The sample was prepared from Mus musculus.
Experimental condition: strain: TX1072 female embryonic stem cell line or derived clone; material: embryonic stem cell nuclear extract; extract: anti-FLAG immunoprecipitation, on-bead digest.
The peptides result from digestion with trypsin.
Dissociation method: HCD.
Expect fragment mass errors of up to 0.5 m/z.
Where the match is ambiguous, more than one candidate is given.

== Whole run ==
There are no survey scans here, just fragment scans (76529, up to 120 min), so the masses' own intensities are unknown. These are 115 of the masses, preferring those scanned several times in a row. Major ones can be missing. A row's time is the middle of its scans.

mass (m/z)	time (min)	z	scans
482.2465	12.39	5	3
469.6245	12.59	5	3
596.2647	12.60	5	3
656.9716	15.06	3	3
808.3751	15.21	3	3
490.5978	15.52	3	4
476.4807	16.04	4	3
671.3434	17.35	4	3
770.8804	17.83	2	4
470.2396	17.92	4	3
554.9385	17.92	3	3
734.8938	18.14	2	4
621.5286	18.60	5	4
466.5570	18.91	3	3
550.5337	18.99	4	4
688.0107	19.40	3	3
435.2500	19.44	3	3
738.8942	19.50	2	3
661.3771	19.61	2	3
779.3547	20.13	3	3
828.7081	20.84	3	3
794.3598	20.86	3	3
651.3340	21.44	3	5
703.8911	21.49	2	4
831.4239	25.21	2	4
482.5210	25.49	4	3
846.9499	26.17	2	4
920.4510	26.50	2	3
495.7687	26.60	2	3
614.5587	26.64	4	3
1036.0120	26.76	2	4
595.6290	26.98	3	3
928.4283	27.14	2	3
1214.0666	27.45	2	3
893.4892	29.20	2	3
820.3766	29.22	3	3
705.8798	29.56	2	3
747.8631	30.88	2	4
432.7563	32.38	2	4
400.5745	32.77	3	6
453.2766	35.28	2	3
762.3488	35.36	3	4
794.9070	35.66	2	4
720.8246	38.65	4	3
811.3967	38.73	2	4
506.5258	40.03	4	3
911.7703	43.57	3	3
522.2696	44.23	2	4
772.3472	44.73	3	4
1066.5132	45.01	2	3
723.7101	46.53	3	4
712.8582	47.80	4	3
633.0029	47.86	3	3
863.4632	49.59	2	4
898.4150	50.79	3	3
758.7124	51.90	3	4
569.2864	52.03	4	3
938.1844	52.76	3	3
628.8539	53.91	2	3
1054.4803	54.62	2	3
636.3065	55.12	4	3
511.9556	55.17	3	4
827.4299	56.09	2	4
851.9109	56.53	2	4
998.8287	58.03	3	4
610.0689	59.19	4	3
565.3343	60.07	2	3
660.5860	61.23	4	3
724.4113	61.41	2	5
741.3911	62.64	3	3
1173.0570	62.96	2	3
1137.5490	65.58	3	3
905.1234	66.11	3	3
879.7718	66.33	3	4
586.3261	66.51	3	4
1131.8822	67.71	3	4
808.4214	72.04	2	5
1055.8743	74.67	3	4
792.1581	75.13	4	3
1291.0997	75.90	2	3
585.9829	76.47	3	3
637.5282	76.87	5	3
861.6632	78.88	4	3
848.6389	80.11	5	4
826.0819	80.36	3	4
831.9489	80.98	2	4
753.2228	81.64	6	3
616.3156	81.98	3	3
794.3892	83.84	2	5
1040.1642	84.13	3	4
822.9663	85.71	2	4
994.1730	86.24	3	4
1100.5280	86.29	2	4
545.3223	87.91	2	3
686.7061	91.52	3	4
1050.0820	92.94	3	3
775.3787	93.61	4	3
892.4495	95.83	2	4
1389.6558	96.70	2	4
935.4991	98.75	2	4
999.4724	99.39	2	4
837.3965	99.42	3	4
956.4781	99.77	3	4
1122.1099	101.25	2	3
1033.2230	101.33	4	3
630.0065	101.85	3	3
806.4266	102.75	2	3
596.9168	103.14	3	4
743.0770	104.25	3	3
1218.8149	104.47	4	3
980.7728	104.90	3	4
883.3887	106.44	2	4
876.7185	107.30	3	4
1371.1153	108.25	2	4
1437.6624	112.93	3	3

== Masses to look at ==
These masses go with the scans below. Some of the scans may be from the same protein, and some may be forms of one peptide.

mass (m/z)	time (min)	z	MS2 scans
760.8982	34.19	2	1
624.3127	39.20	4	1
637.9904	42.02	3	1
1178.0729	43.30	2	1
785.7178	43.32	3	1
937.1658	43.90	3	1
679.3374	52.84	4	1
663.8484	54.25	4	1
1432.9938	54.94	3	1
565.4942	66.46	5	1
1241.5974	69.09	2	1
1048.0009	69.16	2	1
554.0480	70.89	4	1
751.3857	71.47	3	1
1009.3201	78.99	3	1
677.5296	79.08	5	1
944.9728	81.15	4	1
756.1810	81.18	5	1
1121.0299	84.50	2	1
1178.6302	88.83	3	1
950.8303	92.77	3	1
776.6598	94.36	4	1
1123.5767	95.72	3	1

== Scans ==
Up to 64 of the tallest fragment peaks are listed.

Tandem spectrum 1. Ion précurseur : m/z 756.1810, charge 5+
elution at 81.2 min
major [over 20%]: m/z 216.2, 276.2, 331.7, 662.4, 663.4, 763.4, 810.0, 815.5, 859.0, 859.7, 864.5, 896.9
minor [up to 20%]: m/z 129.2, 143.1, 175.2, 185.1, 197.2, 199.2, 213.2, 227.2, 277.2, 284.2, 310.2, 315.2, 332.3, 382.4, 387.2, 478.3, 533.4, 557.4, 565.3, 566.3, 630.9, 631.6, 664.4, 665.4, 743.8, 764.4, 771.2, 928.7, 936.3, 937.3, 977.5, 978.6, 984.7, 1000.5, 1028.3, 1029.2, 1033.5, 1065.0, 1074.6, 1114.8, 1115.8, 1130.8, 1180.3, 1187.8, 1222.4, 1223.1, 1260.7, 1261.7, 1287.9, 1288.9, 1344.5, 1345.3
Leading candidate: SQVIEKFEALDIEKAEHMETNMLILTTPSSDTR, 99%
From: Myosin phosphatase Rho-interacting protein (Mprip, P97434)
Fragment ions: 175.2: y(1), 199.2: b(2)-NH3, 216.2: b(2), 276.2: y(2), 315.2: b(3), 331.7: y(6) 2+, 382.4: y(7) 2+, 478.3: y(4), 557.4: b(5), 565.3: y(5), 566.3: y(5) isotope, 630.9: b(11) 2+, 662.4: y(6), 663.4: y(6) isotope, 743.8: b(19) 3+, 763.4: y(7), 764.4: y(7) isotope, 815.5: b(7)-NH3 or b(21) 3+, 859.0: b(22) 3+, 864.5: y(8), 977.5: y(9), 984.7: b(17) 2+, 1065.0: y(19)-H2O 2+, 1114.8: b(19) 2+, 1222.4: b(21) 2+, 1260.7: b(11), 1261.7: b(11) isotope, 1287.9: b(22) 2+, 1344.5: b(23) 2+

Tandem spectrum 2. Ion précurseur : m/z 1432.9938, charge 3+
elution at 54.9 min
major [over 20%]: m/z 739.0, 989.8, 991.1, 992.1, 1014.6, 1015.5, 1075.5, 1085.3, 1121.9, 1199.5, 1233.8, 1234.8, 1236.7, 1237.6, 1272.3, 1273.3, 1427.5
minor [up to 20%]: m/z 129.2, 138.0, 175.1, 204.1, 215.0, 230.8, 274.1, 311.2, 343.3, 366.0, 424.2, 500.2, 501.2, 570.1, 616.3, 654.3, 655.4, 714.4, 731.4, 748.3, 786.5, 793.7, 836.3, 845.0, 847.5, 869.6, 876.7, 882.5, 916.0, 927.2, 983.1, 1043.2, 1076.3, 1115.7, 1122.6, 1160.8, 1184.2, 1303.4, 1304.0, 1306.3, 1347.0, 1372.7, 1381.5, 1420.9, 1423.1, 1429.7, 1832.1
Leading candidate: no confident match

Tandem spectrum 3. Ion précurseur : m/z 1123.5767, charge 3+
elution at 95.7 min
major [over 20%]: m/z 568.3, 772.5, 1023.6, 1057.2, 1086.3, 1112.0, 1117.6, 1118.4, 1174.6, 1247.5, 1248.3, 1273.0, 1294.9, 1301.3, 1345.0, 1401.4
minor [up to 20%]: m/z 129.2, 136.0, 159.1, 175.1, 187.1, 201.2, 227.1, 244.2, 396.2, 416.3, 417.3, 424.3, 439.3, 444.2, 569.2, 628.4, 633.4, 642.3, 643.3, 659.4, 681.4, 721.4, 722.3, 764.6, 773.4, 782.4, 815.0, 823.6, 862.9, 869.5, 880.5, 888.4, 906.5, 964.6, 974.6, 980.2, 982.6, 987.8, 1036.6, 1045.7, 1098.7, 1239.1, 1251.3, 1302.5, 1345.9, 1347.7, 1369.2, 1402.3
Leading candidate: LSTHELTSLLEKELEQSQKEASDLLEQNR, 99%
From: Myosin phosphatase Rho-interacting protein (Mprip, P97434)
Fragment ions: 175.1: y(1), 201.2: b(2), 417.3: y(3), 439.3: b(4), 568.3: b(5), 569.2: b(5) isotope, 659.4: y(5), 681.4: b(6), 772.5: y(6), 773.4: y(6) isotope, 782.4: b(7), 823.6: y(14) 2+, 869.5: b(8), 888.4: y(15) 2+, 964.6: b(9)-H2O, 974.6: y(8), 982.6: b(9), 1023.6: y(26) 3+, 1045.7: y(9), 1057.2: y(27) 3+, 1086.3: y(28) 3+, 1117.6: precursor-H2O 3+, 1174.6: y(10), 1345.0: y(23) 2+, 1401.4: y(24) 2+

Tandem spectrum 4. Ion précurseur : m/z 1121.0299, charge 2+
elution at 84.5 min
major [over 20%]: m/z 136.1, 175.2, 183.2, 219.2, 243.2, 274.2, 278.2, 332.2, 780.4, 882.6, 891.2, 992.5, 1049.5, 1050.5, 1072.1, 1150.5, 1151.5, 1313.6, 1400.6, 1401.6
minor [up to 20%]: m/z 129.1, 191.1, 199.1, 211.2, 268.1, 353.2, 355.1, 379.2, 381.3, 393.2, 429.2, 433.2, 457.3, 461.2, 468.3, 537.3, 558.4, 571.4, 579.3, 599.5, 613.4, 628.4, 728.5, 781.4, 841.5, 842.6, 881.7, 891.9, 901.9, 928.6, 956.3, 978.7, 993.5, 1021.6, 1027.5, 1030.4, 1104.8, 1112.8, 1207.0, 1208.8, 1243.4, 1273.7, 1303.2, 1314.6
Leading candidate: AFLEPLGLSYTGPDNSSVDCR, 99%
From: Leukocyte receptor cluster (LRC) member 8 (Leng8, D3YWS8)
Fragment ions: 136.1: Imm-Y, 175.2: y(1), 191.1: a(2), 219.2: b(2), 278.2: y(2), 332.2: b(3), 393.2: y(3), 433.2: a(4), 461.2: b(4), 558.4: b(5), 579.3: y(5), 728.5: b(7), 780.4: y(7), 781.4: y(7) isotope, 841.5: b(8), 891.2: y(17) 2+, 928.6: b(9), 992.5: y(9), 993.5: y(9) isotope, 1049.5: y(10), 1050.5: y(10) isotope, 1150.5: y(11), 1151.5: y(11) isotope, 1313.6: y(12), 1314.6: y(12) isotope, 1400.6: y(13), 1401.6: y(13) isotope

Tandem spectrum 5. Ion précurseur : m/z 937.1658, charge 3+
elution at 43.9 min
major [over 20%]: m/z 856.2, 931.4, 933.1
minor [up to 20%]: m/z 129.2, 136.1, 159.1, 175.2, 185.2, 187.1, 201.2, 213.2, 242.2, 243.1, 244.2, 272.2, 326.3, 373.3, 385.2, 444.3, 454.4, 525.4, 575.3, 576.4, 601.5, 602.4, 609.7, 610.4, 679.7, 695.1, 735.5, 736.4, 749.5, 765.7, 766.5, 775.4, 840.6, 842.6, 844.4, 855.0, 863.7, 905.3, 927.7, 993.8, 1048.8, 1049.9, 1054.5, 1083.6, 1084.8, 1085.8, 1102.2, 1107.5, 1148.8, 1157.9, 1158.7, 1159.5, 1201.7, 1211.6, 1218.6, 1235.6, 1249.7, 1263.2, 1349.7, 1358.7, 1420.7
Leading candidate: QDLRAEEQLPPLLSPPSPSTPHSRR with an M+1 precursor, 90%
From: Myosin phosphatase Rho-interacting protein (Mprip, P97434)
Fragment ions: 175.2: y(1), 735.5: y(6)-H2O, 840.6: y(7), 842.6: b(7), 856.2: y(23) 3+, 863.7: y(16) 2+, 927.7: b(17)-H2O 2+, 1048.8: y(19) 2+, 1083.6: b(9), 1148.8: y(21) 2+, 1201.7: y(11)-NH3, 1218.6: y(11)

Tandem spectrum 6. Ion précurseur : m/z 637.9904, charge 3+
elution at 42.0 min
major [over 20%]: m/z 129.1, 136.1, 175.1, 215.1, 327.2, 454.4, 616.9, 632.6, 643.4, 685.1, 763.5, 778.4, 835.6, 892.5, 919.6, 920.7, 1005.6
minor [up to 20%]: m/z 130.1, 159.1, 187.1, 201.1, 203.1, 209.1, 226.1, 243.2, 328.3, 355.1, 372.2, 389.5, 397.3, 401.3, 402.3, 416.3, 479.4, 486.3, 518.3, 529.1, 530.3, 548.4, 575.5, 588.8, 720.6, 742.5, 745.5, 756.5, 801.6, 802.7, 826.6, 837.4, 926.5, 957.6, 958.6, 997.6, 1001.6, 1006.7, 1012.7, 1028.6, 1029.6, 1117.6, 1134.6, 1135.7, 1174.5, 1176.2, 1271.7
Leading candidate: NKDDAPHELESQFILR, 99%
From: Transcription initiation factor TFIID subunit 7 (Taf7, Q9R1C0)
Fragment ions: 175.1: y(1), 215.1: a(2), 226.1: b(2)-NH3, 243.2: b(2), 401.3: y(3), 454.4: b(8) 2+, 548.4: y(4), 575.5: b(10) 2+, 685.1: y(11) 2+, 720.6: y(12) 2+, 745.5: y(6)-H2O, 756.5: b(13) 2+, 763.5: y(6), 826.6: y(14)-H2O 2+, 835.6: y(14) 2+, 892.5: y(7), 1005.6: y(8), 1006.7: y(8) isotope, 1117.6: y(9)-NH3, 1134.6: y(9), 1135.7: y(9) isotope, 1271.7: y(10)

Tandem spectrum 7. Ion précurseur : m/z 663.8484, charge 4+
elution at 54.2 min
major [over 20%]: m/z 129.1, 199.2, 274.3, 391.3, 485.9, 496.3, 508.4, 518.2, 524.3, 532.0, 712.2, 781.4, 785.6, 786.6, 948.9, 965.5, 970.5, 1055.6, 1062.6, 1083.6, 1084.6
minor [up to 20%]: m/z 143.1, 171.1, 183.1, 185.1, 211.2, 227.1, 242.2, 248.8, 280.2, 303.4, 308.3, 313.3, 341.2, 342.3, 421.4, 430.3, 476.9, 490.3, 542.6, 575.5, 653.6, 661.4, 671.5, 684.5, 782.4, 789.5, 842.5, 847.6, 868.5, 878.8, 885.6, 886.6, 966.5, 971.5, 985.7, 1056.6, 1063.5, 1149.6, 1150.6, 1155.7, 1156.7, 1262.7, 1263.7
Leading candidate: QDLRAEEQLPPLLSPPSPSTPHSR, 90%
From: Myosin phosphatase Rho-interacting protein (Mprip, P97434)
Fragment ions: 227.1: b(2)-NH3, 248.8: y(4) 2+, 391.3: y(7) 2+, 496.3: y(4), 524.3: y(15) 3+, 532.0: y(10) 2+, 542.6: b(9) 2+, 575.5: y(11) 2+, 781.4: y(7), 782.4: y(7) isotope, 785.6: y(15) 2+, 842.5: b(7), 868.5: y(8), 965.5: y(9), 966.5: y(9) isotope, 970.5: b(8), 971.5: b(8) isotope, 1055.6: a(9), 1062.6: y(10), 1063.5: y(10) isotope, 1083.6: b(9), 1084.6: b(9) isotope, 1149.6: y(11), 1150.6: y(11) isotope

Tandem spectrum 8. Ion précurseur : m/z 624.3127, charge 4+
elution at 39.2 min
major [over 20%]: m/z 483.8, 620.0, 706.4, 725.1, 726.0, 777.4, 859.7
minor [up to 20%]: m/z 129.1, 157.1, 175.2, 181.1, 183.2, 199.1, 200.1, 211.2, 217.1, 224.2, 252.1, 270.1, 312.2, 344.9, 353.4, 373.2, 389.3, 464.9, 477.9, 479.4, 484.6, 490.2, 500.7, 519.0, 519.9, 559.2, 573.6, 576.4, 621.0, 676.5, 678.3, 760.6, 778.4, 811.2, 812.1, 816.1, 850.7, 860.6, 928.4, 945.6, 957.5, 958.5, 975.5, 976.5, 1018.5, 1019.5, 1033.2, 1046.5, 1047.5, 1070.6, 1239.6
Leading candidate: RDFASEAPTAPLSDACPLSPHRR, 99%
From: Myosin phosphatase Rho-interacting protein (Mprip, P97434)
Fragment ions: 129.1: a(1), 157.1: y(1)-H2O, 175.2: y(1), 389.3: b(7) 2+, 490.2: b(4), 519.0: y(9) 2+, 559.2: b(5)-H2O, 573.6: y(16) 3+, 576.4: y(10) 2+, 676.5: y(12) 2+, 678.3: a(6), 706.4: b(6), 725.1: y(13) 2+, 760.6: y(14) 2+, 777.4: b(7), 778.4: b(7) isotope, 811.2: y(15) 2+, 859.7: y(16) 2+, 957.5: b(9)-H2O, 975.5: b(9), 976.5: b(9) isotope, 1046.5: b(10), 1047.5: b(10) isotope

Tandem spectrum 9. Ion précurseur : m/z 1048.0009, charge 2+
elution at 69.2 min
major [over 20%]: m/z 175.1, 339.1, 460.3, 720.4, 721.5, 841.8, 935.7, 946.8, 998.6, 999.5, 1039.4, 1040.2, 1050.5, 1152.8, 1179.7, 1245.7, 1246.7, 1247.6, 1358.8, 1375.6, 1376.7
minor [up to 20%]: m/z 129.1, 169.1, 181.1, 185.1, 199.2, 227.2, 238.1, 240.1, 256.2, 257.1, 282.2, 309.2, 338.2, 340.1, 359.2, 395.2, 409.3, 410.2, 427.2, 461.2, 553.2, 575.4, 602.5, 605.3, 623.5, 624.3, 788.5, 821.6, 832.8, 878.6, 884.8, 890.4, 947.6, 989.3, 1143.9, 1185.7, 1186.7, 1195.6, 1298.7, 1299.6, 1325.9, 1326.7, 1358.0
Leading candidate: RFGMLDTIDGPGMEDTALR, 99%
From: Myosin phosphatase Rho-interacting protein (Mprip, P97434)
Fragment ions: 129.1: a(1), 175.1: y(1), 359.2: y(3), 460.3: y(4), 461.2: y(4) isotope, 575.4: y(5), 602.5: b(11) 2+, 605.3: b(5), 720.4: b(6), 721.5: b(6) isotope, 1039.4: precursor-H2O 2+, 1375.6: y(13), 1376.7: y(13) isotope

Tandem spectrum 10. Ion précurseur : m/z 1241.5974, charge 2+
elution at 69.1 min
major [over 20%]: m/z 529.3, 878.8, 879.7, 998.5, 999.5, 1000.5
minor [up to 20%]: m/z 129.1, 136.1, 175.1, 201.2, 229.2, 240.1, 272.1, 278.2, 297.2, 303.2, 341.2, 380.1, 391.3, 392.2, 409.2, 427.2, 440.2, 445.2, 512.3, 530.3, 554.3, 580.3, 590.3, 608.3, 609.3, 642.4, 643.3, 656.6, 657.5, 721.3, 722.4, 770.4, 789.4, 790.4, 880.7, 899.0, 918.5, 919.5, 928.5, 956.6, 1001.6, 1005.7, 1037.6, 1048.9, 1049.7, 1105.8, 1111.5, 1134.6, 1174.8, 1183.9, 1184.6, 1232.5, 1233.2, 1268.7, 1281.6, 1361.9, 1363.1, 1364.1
Leading candidate: DGVISVNKDSGQFTDEFLPEQR with an M+1 precursor, 85%
From: Nidogen-2 (Nid2, O88322)
Fragment ions: 175.1: y(1), 272.1: b(3), 303.2: y(2), 512.3: y(4)-NH3, 529.3: y(4), 530.3: y(4) isotope, 554.3: b(6)-NH3, 642.4: y(5), 789.4: y(6), 899.0: y(15) 2+, 918.5: y(7), 919.5: y(7) isotope, 928.5: b(9), 998.5: b(10)-NH3, 999.5: b(10)-NH3 isotope, 1048.9: y(18) 2+, 1105.8: y(19) 2+, 1134.6: y(9), 1183.9: y(21) 2+, 1281.6: y(10)

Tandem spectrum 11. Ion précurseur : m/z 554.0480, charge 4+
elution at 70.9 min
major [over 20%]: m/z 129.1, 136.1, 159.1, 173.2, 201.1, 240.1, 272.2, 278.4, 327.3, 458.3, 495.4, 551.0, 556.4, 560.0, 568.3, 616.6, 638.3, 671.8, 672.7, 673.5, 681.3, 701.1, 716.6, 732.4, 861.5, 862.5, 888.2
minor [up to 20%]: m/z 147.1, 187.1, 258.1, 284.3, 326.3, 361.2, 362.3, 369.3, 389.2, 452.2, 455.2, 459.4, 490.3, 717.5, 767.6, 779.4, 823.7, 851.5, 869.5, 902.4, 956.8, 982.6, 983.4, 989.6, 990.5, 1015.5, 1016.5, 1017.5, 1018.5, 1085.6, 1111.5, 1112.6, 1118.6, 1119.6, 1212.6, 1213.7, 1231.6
Relative to scan 3, this peptide measures about 1155.55 Da lighter. Shared peaks include scan 3's b(2), b(5), b(6), b(8) and b(9). Moved by the same mass, divided by the ion's charge: scan 3's y(24) 2+ to 823.7 (y(14) 2+ here), y(26) 3+ to 638.3 (y(16) 3+ here), y(27) 3+ to 671.8 (y(17) 3+ here), y(28) 3+ to 701.1 (y(18) 3+ here).
Leading candidate: LSTHELTSLLEKELEQSQK, 99%
From: Myosin phosphatase Rho-interacting protein (Mprip, P97434)
Fragment ions: 129.1: y(1)-H2O, 147.1: y(1), 173.2: a(2), 201.1: b(2), 258.1: y(2)-NH3, 284.3: b(3)-H2O, 362.3: y(3), 490.3: y(4), 495.4: y(8) 2+, 551.0: y(9)-H2O 2+, 560.0: y(9) 2+, 568.3: b(5), 616.6: y(10) 2+, 638.3: y(16) 3+, 671.8: y(17) 3+, 681.3: b(6), 701.1: y(18) 3+, 716.6: y(12) 2+, 732.4: y(6), 823.7: y(14) 2+, 851.5: b(8)-H2O, 861.5: y(7), 869.5: b(8), 888.2: y(15) 2+, 956.8: y(16) 2+, 982.6: b(9), 983.4: b(9) isotope, 989.6: y(8), 990.5: y(8) isotope, 1118.6: y(9), 1119.6: y(9) isotope, 1231.6: y(10)

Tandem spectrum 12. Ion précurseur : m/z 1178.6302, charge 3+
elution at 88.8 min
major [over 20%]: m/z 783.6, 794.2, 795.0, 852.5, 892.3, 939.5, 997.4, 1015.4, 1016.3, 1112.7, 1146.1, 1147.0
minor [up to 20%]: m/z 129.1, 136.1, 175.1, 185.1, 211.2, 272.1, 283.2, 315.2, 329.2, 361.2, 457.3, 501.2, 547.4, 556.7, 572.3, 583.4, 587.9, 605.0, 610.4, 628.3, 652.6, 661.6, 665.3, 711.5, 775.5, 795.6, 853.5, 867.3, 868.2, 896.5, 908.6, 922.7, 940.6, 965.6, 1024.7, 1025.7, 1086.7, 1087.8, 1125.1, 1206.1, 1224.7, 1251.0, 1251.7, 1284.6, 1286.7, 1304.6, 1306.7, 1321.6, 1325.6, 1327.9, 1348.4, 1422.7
Leading candidate: RQANISLLQSPLVGATTPVPGQSMFSPANIGQPR with an M+1 precursor, 70%; else RQANISLLQ[Deamidated]SPLVGATTPVPGQSMFSPANIGQPR, 15%
The 1 Da shift has two readings: isotope or deamidation.
From: Nucleoporin NUP35 (Nup35, Q8R4R6)
Fragment ions, assuming the first: 129.1: a(1), 175.1: y(1), 272.1: y(2), 457.3: y(4), 556.7: b(10) 2+, 583.4: b(5), 605.0: b(11) 2+, 661.6: b(12) 2+, 783.6: b(7), 794.2: y(15) 2+, 852.5: y(8), 867.3: b(17)-H2O 2+, 892.3: y(17) 2+, 896.5: b(8), 939.5: y(9), 940.6: y(9) isotope, 1024.7: b(9), 1086.7: y(10), 1286.7: y(12)-H2O, 1304.6: y(12), 1321.6: b(12)

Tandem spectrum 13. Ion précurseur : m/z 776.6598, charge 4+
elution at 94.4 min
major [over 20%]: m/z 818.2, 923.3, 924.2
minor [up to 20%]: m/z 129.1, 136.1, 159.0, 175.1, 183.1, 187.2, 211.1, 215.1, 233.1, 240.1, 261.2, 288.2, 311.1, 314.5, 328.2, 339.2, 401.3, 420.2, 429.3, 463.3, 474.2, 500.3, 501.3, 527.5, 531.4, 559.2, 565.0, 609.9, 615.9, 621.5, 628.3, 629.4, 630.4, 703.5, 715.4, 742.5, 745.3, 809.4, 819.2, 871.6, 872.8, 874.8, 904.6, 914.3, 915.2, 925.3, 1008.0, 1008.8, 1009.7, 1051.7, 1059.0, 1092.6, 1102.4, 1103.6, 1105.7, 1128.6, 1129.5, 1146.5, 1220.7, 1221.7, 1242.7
Leading candidate: TLLTGDGGGESTGLPLTQGKDAYELEVLLR, 99%
From: Myosin phosphatase Rho-interacting protein (Mprip, P97434)
Fragment ions: 136.1: Imm-Y, 175.1: y(1), 187.2: a(2), 215.1: b(2), 288.2: y(2), 328.2: b(3), 401.3: y(3), 429.3: b(4), 500.3: y(4), 501.3: y(4) isotope, 615.9: y(16) 3+, 629.4: y(5), 630.4: y(5) isotope, 703.5: y(12) 2+, 715.4: b(8), 742.5: y(6), 818.2: y(14) 2+, 871.6: y(7), 874.8: y(15) 2+, 923.3: y(16) 2+, 1008.0: y(18) 2+, 1059.0: y(19) 2+, 1102.4: y(20) 2+, 1105.7: y(9), 1128.6: b(13)-H2O, 1129.5: b(13)-H2O isotope, 1146.5: b(13), 1220.7: y(10), 1221.7: y(10) isotope

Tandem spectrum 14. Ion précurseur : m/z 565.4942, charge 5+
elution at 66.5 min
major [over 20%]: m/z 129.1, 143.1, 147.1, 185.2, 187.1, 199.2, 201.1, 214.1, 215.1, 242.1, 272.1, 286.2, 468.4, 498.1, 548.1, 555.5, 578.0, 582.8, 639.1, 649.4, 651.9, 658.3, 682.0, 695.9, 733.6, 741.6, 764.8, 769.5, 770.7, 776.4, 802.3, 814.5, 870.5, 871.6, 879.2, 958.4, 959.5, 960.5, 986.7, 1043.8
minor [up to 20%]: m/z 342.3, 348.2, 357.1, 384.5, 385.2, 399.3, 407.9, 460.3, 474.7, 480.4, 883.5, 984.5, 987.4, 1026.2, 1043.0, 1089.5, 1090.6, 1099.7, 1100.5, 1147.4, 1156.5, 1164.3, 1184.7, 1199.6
Leading candidate: VGDIIQIISKDDHNWWQGKLENSK, 99%
From: Peripheral plasma membrane protein CASK (Cask, O70589)
Fragment ions: 129.1: a(2) or y(1)-H2O, 147.1: y(1), 272.1: b(3), 348.2: y(3), 357.1: a(4), 385.2: b(4), 460.3: y(4)-NH3, 480.4: b(5)-H2O, 498.1: b(5), 548.1: y(13) 3+, 649.4: b(12) 2+, 658.3: y(16) 3+, 733.6: y(18) 3+, 776.4: y(19) 3+, 879.2: y(14) 2+, 986.7: y(16) 2+, 1043.0: y(17) 2+, 1089.5: y(9), 1099.7: y(18) 2+

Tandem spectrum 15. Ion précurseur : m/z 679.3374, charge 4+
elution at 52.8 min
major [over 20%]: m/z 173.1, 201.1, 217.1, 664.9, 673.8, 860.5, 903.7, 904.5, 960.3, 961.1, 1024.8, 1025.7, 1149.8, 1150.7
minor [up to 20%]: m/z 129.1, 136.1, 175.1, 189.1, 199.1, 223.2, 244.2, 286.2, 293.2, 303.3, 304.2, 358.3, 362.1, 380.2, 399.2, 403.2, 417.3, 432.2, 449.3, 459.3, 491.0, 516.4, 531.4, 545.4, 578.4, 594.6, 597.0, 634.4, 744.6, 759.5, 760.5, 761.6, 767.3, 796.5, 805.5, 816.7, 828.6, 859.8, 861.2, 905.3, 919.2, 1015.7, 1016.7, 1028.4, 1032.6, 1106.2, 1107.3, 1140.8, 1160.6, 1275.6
Leading candidate: SLSESYELSSDLQDKQVEMLERK, 99%
From: IQ motif and SEC7 domain-containing protein 1 (Iqsec1, Q8R0S2)
Fragment ions: 129.1: y(1)-H2O, 136.1: Imm-Y, 173.1: a(2), 201.1: b(2), 286.2: y(2)-NH3, 303.3: y(2), 399.2: b(4)-H2O, 403.2: y(6) 2+, 417.3: b(4), 432.2: y(3), 545.4: y(4), 796.5: b(7), 805.5: y(6), 816.7: y(13) 2+, 859.8: y(14) 2+, 903.7: y(15) 2+, 960.3: y(16) 2+, 1015.7: y(17)-H2O 2+ or y(8)-NH3, 1024.8: y(17) 2+, 1032.6: y(8), 1106.2: y(18) 2+, 1140.8: y(19)-H2O 2+, 1149.8: y(19) 2+, 1160.6: y(9), 1275.6: y(10)

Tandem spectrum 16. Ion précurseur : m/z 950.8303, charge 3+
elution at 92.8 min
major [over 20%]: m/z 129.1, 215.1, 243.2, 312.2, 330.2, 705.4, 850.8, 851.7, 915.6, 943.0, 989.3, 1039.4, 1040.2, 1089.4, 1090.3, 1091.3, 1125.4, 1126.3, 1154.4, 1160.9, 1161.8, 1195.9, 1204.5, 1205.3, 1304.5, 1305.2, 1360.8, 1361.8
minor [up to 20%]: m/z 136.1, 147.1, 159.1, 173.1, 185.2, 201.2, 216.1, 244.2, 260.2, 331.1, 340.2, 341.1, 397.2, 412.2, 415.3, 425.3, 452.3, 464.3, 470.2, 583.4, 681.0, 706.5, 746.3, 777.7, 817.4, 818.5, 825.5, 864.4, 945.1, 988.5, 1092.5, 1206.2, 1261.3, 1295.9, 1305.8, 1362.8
Leading candidate: LESLSAATTFEPLEPVKDTDIQ[Deamidated]GFLK, 55%; else LESLSAATTFEPLEPVKDTDIQGFLK with an M+1 precursor, 15%
The 1 Da shift has two readings: isotope or deamidation.
From: Nuclear pore complex protein Nup93 (Nup93, Q8BJ71), if the peptide is right
Fragment ions, assuming the first: 129.1: y(1)-H2O, 147.1: y(1), 215.1: a(2), 243.2: b(2), 260.2: y(2), 312.2: b(3)-H2O, 330.2: b(3), 415.3: a(4), 425.3: b(4)-H2O, 464.3: y(4), 583.4: b(6)-H2O or y(10) 2+, 681.0: b(13) 2+, 746.3: y(13) 2+, 850.8: y(15) 2+, 915.6: y(16) 2+, 945.1: precursor-H2O 3+, 989.3: y(17) 2+, 1039.4: y(18) 2+, 1090.3: y(19) 2+, 1125.4: y(20) 2+, 1160.9: y(21) 2+, 1195.9: y(22)-H2O 2+, 1204.5: y(22) 2+, 1261.3: y(23) 2+, 1305.2: y(24) 2+, 1360.8: b(13)

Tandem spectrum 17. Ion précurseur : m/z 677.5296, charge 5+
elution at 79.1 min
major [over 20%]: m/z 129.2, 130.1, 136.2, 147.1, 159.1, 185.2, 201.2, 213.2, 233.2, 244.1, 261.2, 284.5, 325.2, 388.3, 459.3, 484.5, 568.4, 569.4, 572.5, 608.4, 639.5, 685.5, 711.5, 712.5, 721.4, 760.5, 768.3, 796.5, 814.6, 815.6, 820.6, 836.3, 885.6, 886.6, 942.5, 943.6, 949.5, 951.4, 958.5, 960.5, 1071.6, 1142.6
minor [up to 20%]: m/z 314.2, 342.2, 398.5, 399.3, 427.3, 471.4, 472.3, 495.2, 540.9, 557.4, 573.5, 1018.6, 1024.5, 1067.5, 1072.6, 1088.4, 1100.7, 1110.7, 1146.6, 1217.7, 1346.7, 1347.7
Leading candidate: no confident match

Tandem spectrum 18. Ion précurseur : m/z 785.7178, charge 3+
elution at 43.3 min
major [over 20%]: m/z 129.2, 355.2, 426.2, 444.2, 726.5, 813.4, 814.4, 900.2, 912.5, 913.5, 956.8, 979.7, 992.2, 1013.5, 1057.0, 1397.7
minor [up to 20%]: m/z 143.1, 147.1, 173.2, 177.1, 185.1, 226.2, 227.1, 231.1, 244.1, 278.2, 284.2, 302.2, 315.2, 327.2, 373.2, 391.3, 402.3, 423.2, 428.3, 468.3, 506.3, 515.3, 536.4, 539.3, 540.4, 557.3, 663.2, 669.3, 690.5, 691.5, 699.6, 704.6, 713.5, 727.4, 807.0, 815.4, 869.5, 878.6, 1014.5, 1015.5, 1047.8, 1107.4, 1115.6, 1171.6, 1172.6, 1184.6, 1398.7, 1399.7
Leading candidate: AATEALGEKSPEGTTVSGYDIMK, 99%
From: Myosin phosphatase Rho-interacting protein (Mprip, P97434)
Fragment ions: 129.2: y(1)-H2O, 143.1: b(2), 147.1: y(1), 226.2: b(3)-H2O, 244.1: b(3), 278.2: y(2), 355.2: b(4)-H2O, 373.2: b(4), 391.3: y(3), 426.2: b(5)-H2O, 444.2: b(5), 506.3: y(4), 539.3: b(6)-H2O, 540.4: b(6)-H2O isotope, 557.3: b(6), 669.3: y(5), 690.5: y(13)-H2O 2+, 699.6: y(13) 2+, 713.5: b(15)-H2O 2+, 726.5: y(6), 727.4: y(6) isotope, 813.4: y(7), 814.4: y(7) isotope, 900.2: y(17) 2+, 912.5: y(8), 913.5: y(8) isotope, 956.8: y(18) 2+, 992.2: y(19) 2+, 1013.5: y(9), 1014.5: y(9) isotope, 1057.0: y(20) 2+, 1107.4: y(21) 2+, 1171.6: y(11), 1172.6: y(11) isotope, 1184.6: b(12), 1397.7: y(13), 1398.7: y(13) isotope

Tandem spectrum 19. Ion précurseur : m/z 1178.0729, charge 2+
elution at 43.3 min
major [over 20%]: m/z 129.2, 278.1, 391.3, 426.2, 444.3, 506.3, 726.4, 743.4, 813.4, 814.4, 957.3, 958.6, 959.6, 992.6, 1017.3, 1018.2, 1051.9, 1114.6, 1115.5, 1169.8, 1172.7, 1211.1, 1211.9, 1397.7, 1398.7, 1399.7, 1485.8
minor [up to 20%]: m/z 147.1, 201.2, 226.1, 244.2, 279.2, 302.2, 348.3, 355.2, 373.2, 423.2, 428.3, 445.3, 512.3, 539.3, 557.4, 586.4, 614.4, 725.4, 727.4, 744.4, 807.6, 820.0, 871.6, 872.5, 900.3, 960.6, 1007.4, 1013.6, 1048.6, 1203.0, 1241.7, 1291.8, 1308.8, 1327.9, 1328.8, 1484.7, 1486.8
Same neutral mass as scan 18, in a different charge state and at about the same time. Recurring here: that scan's y(1), y(2), y(3), y(4), y(6), y(7), y(9) and y(13).
Leading candidate: AATEALGEKSPEGTTVSGYDIMK, 99%
From: Myosin phosphatase Rho-interacting protein (Mprip, P97434)
Fragment ions: 129.2: y(1)-H2O, 147.1: y(1), 226.1: b(3)-H2O, 244.2: b(3), 278.1: y(2), 355.2: b(4)-H2O, 373.2: b(4), 391.3: y(3), 426.2: b(5)-H2O, 444.3: b(5), 445.3: b(5) isotope, 506.3: y(4), 539.3: b(6)-H2O, 557.4: b(6), 586.4: a(7) or y(11) 2+, 614.4: b(7), 725.4: b(8)-H2O, 726.4: y(6), 743.4: b(8), 813.4: y(7), 871.6: b(9) or y(16) 2+, 958.6: b(10), 959.6: b(10) isotope, 1013.6: y(9), 1114.6: y(10), 1115.5: y(10) isotope, 1241.7: b(13), 1397.7: y(13), 1484.7: y(14)

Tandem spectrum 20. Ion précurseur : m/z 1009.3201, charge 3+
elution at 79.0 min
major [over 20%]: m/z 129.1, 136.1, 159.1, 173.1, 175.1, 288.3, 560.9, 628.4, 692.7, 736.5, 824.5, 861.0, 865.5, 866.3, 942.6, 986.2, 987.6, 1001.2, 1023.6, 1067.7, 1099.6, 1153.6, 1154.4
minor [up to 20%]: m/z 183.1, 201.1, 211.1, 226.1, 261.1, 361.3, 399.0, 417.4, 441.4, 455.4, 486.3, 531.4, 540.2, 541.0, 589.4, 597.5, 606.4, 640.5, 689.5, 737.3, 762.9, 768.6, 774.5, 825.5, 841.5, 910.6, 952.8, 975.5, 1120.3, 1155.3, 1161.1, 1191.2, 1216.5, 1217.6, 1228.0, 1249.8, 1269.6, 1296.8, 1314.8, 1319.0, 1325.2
Leading candidate: unassigned

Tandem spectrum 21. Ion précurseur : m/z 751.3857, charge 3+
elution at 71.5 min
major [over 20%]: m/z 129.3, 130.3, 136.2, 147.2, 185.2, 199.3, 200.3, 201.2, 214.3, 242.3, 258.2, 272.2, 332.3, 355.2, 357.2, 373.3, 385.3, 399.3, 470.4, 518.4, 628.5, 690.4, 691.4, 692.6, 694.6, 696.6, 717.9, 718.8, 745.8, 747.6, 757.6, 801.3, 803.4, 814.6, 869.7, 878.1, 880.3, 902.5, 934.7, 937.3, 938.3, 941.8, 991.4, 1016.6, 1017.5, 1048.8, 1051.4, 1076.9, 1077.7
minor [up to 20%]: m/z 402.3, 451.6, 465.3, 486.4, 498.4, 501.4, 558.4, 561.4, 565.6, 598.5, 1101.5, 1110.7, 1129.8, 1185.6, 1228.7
Against scan 14, this peptide measures about 571.30 Da lighter. Shared peaks include that scan's b(3), b(4), b(5) and y(1). Shifted by that mass, divided by the ion's charge: scan 14's y(9) to 518.4 (y(4) here), y(17) 2+ to 757.6 (y(12) 2+ here).
Leading candidate: VGDIIQIISKDDHNWWQGK, 98%
From: Peripheral plasma membrane protein CASK (Cask, O70589)
Fragment ions: 129.3: a(2) or y(1)-H2O, 147.2: y(1), 272.2: b(3), 332.3: y(3), 385.3: b(4), 470.4: b(9) 2+ or a(5), 498.4: b(5), 501.4: y(4)-NH3, 518.4: y(4), 598.5: a(6), 717.9: b(13) 2+, 745.8: precursor-H2O 3+, 757.6: y(12) 2+, 878.1: y(14) 2+, 934.7: y(15) 2+, 991.4: y(16) 2+, 1048.8: y(17) 2+, 1076.9: y(18) 2+, 1185.6: y(9)

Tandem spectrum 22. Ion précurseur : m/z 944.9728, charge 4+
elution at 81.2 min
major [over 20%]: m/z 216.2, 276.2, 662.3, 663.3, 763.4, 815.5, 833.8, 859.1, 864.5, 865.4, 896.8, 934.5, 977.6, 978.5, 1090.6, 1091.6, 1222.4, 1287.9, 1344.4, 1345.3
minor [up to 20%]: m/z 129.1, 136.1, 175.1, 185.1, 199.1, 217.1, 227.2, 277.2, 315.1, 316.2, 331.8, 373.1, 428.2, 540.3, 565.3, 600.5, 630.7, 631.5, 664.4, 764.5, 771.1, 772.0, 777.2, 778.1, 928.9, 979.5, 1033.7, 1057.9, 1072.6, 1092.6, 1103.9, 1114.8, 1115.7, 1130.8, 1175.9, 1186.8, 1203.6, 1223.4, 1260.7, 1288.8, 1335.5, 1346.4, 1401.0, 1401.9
Same neutral mass as scan 1, in a different charge state and at about the same time. Recurring here: scan 1's y(1), y(2), y(5), y(6), y(6) 2+, y(7), y(8) and y(9).
Leading candidate: SQVIEKFEALDIEKAEHMETNMLILTTPSSDTR, 99%
From: Myosin phosphatase Rho-interacting protein (Mprip, P97434)
Fragment ions: 175.1: y(1), 199.1: b(2)-NH3, 216.2: b(2), 276.2: y(2), 315.1: b(3), 331.8: y(6) 2+, 428.2: b(4), 540.3: b(5)-NH3, 565.3: y(5), 662.3: y(6), 663.3: y(6) isotope, 763.4: y(7), 764.5: y(7) isotope, 777.2: b(20) 3+, 815.5: b(7)-NH3 or b(21) 3+, 859.1: b(22) 3+, 864.5: y(8), 865.4: y(8) isotope, 896.8: b(23) 3+ or y(16)-H2O 2+, 934.5: b(24) 3+, 977.6: y(9), 978.5: y(9) isotope, 1072.6: y(10)-H2O, 1090.6: y(10), 1091.6: y(10) isotope, 1114.8: b(19) 2+, 1203.6: y(11), 1222.4: b(21) 2+, 1260.7: b(11), 1287.9: b(22) 2+, 1344.4: b(23) 2+, 1401.0: b(24) 2+

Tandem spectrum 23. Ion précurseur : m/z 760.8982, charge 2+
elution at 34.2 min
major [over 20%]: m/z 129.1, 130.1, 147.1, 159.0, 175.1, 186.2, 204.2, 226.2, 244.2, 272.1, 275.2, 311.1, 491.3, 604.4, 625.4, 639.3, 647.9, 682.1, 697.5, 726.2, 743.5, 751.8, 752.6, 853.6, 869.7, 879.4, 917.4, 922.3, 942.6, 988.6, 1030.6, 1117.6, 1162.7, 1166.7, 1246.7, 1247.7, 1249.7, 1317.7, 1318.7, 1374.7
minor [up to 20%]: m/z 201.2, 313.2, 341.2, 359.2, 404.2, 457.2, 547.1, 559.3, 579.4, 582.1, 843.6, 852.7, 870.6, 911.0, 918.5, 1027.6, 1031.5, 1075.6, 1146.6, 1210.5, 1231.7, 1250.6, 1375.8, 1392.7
Leading candidate: SALSSSLRDLSEAGK, 99%
From: IQ motif and SEC7 domain-containing protein 1 (Iqsec1, Q8R0S2)
Fragment ions: 129.1: y(1)-H2O, 147.1: y(1), 159.0: b(2), 186.2: y(2)-H2O, 204.2: y(2), 244.2: a(3), 272.1: b(3), 275.2: y(3), 341.2: b(4)-H2O, 359.2: b(4), 404.2: y(4), 491.3: y(5), 559.3: b(11) 2+, 582.1: y(11) 2+, 604.4: y(6), 625.4: y(12) 2+, 682.1: y(13) 2+, 751.8: precursor-H2O 2+, 917.4: b(9), 918.5: b(9) isotope, 988.6: y(9), 1030.6: b(10), 1031.5: b(10) isotope, 1075.6: y(10), 1117.6: b(11), 1162.7: y(11), 1231.7: y(12)-H2O, 1246.7: b(12), 1247.7: b(12) isotope, 1249.7: y(12), 1250.6: y(12) isotope, 1317.7: b(13), 1318.7: b(13) isotope, 1374.7: b(14), 1375.8: b(14) isotope

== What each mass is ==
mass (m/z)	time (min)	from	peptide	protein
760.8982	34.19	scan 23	SALSSSLRDLSEAGK	Iqsec1
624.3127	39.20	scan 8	RDFASEAPTAPLSDACPLSPHRR	Mprip
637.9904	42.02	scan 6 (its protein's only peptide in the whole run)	NKDDAPHELESQFILR	Taf7 (rests on one peptide)
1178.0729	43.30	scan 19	AATEALGEKSPEGTTVSGYDIMK	Mprip
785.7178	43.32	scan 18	AATEALGEKSPEGTTVSGYDIMK	Mprip
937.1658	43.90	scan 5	QDLRAEEQLPPLLSPPSPSTPHSRR with an M+1 precursor	Mprip
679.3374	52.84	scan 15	SLSESYELSSDLQDKQVEMLERK	Iqsec1
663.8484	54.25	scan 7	QDLRAEEQLPPLLSPPSPSTPHSR	Mprip
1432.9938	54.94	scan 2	unassigned	-
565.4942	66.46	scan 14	VGDIIQIISKDDHNWWQGKLENSK	Cask
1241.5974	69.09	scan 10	DGVISVNKDSGQFTDEFLPEQR with an M+1 precursor	Nid2
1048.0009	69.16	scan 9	RFGMLDTIDGPGMEDTALR	Mprip
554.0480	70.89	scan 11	LSTHELTSLLEKELEQSQK	Mprip
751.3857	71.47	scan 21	VGDIIQIISKDDHNWWQGK	Cask
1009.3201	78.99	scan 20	unassigned	-
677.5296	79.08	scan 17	unassigned	-
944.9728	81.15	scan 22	SQVIEKFEALDIEKAEHMETNMLILTTPSSDTR	Mprip
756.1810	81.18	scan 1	SQVIEKFEALDIEKAEHMETNMLILTTPSSDTR	Mprip
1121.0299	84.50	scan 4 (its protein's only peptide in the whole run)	AFLEPLGLSYTGPDNSSVDCR	Leng8 (rests on one peptide)
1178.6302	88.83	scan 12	RQANISLLQSPLVGATTPVPGQSMFSPANIGQPR with an M+1 precursor (uncertain)	Nup35
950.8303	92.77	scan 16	LESLSAATTFEPLEPVKDTDIQ[Deamidated]GFLK (uncertain)	Nup93, if the peptide is right
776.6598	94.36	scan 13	TLLTGDGGGESTGLPLTQGKDAYELEVLLR	Mprip
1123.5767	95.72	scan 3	LSTHELTSLLEKELEQSQKEASDLLEQNR	Mprip

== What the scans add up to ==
- Scans 1, 3, 5, 7, 8, 9, 11, 13, 18, 19 and 22: 9 peptides of Myosin phosphatase Rho-interacting protein (Mprip, P97434). These scans cover residues 276-333, 346-368, 593-611, 669-697, 877-906 and 967-989 of its 1024 residues.
- Scans 14 and 21: 2 peptides of Peripheral plasma membrane protein CASK (Cask, O70589). These scans cover residues 642-665 of its 926 residues.
- Scans 15 and 23: 2 peptides of IQ motif and SEC7 domain-containing protein 1 (Iqsec1, Q8R0S2). These scans cover residues 104-126 and 918-932 of its 961 residues.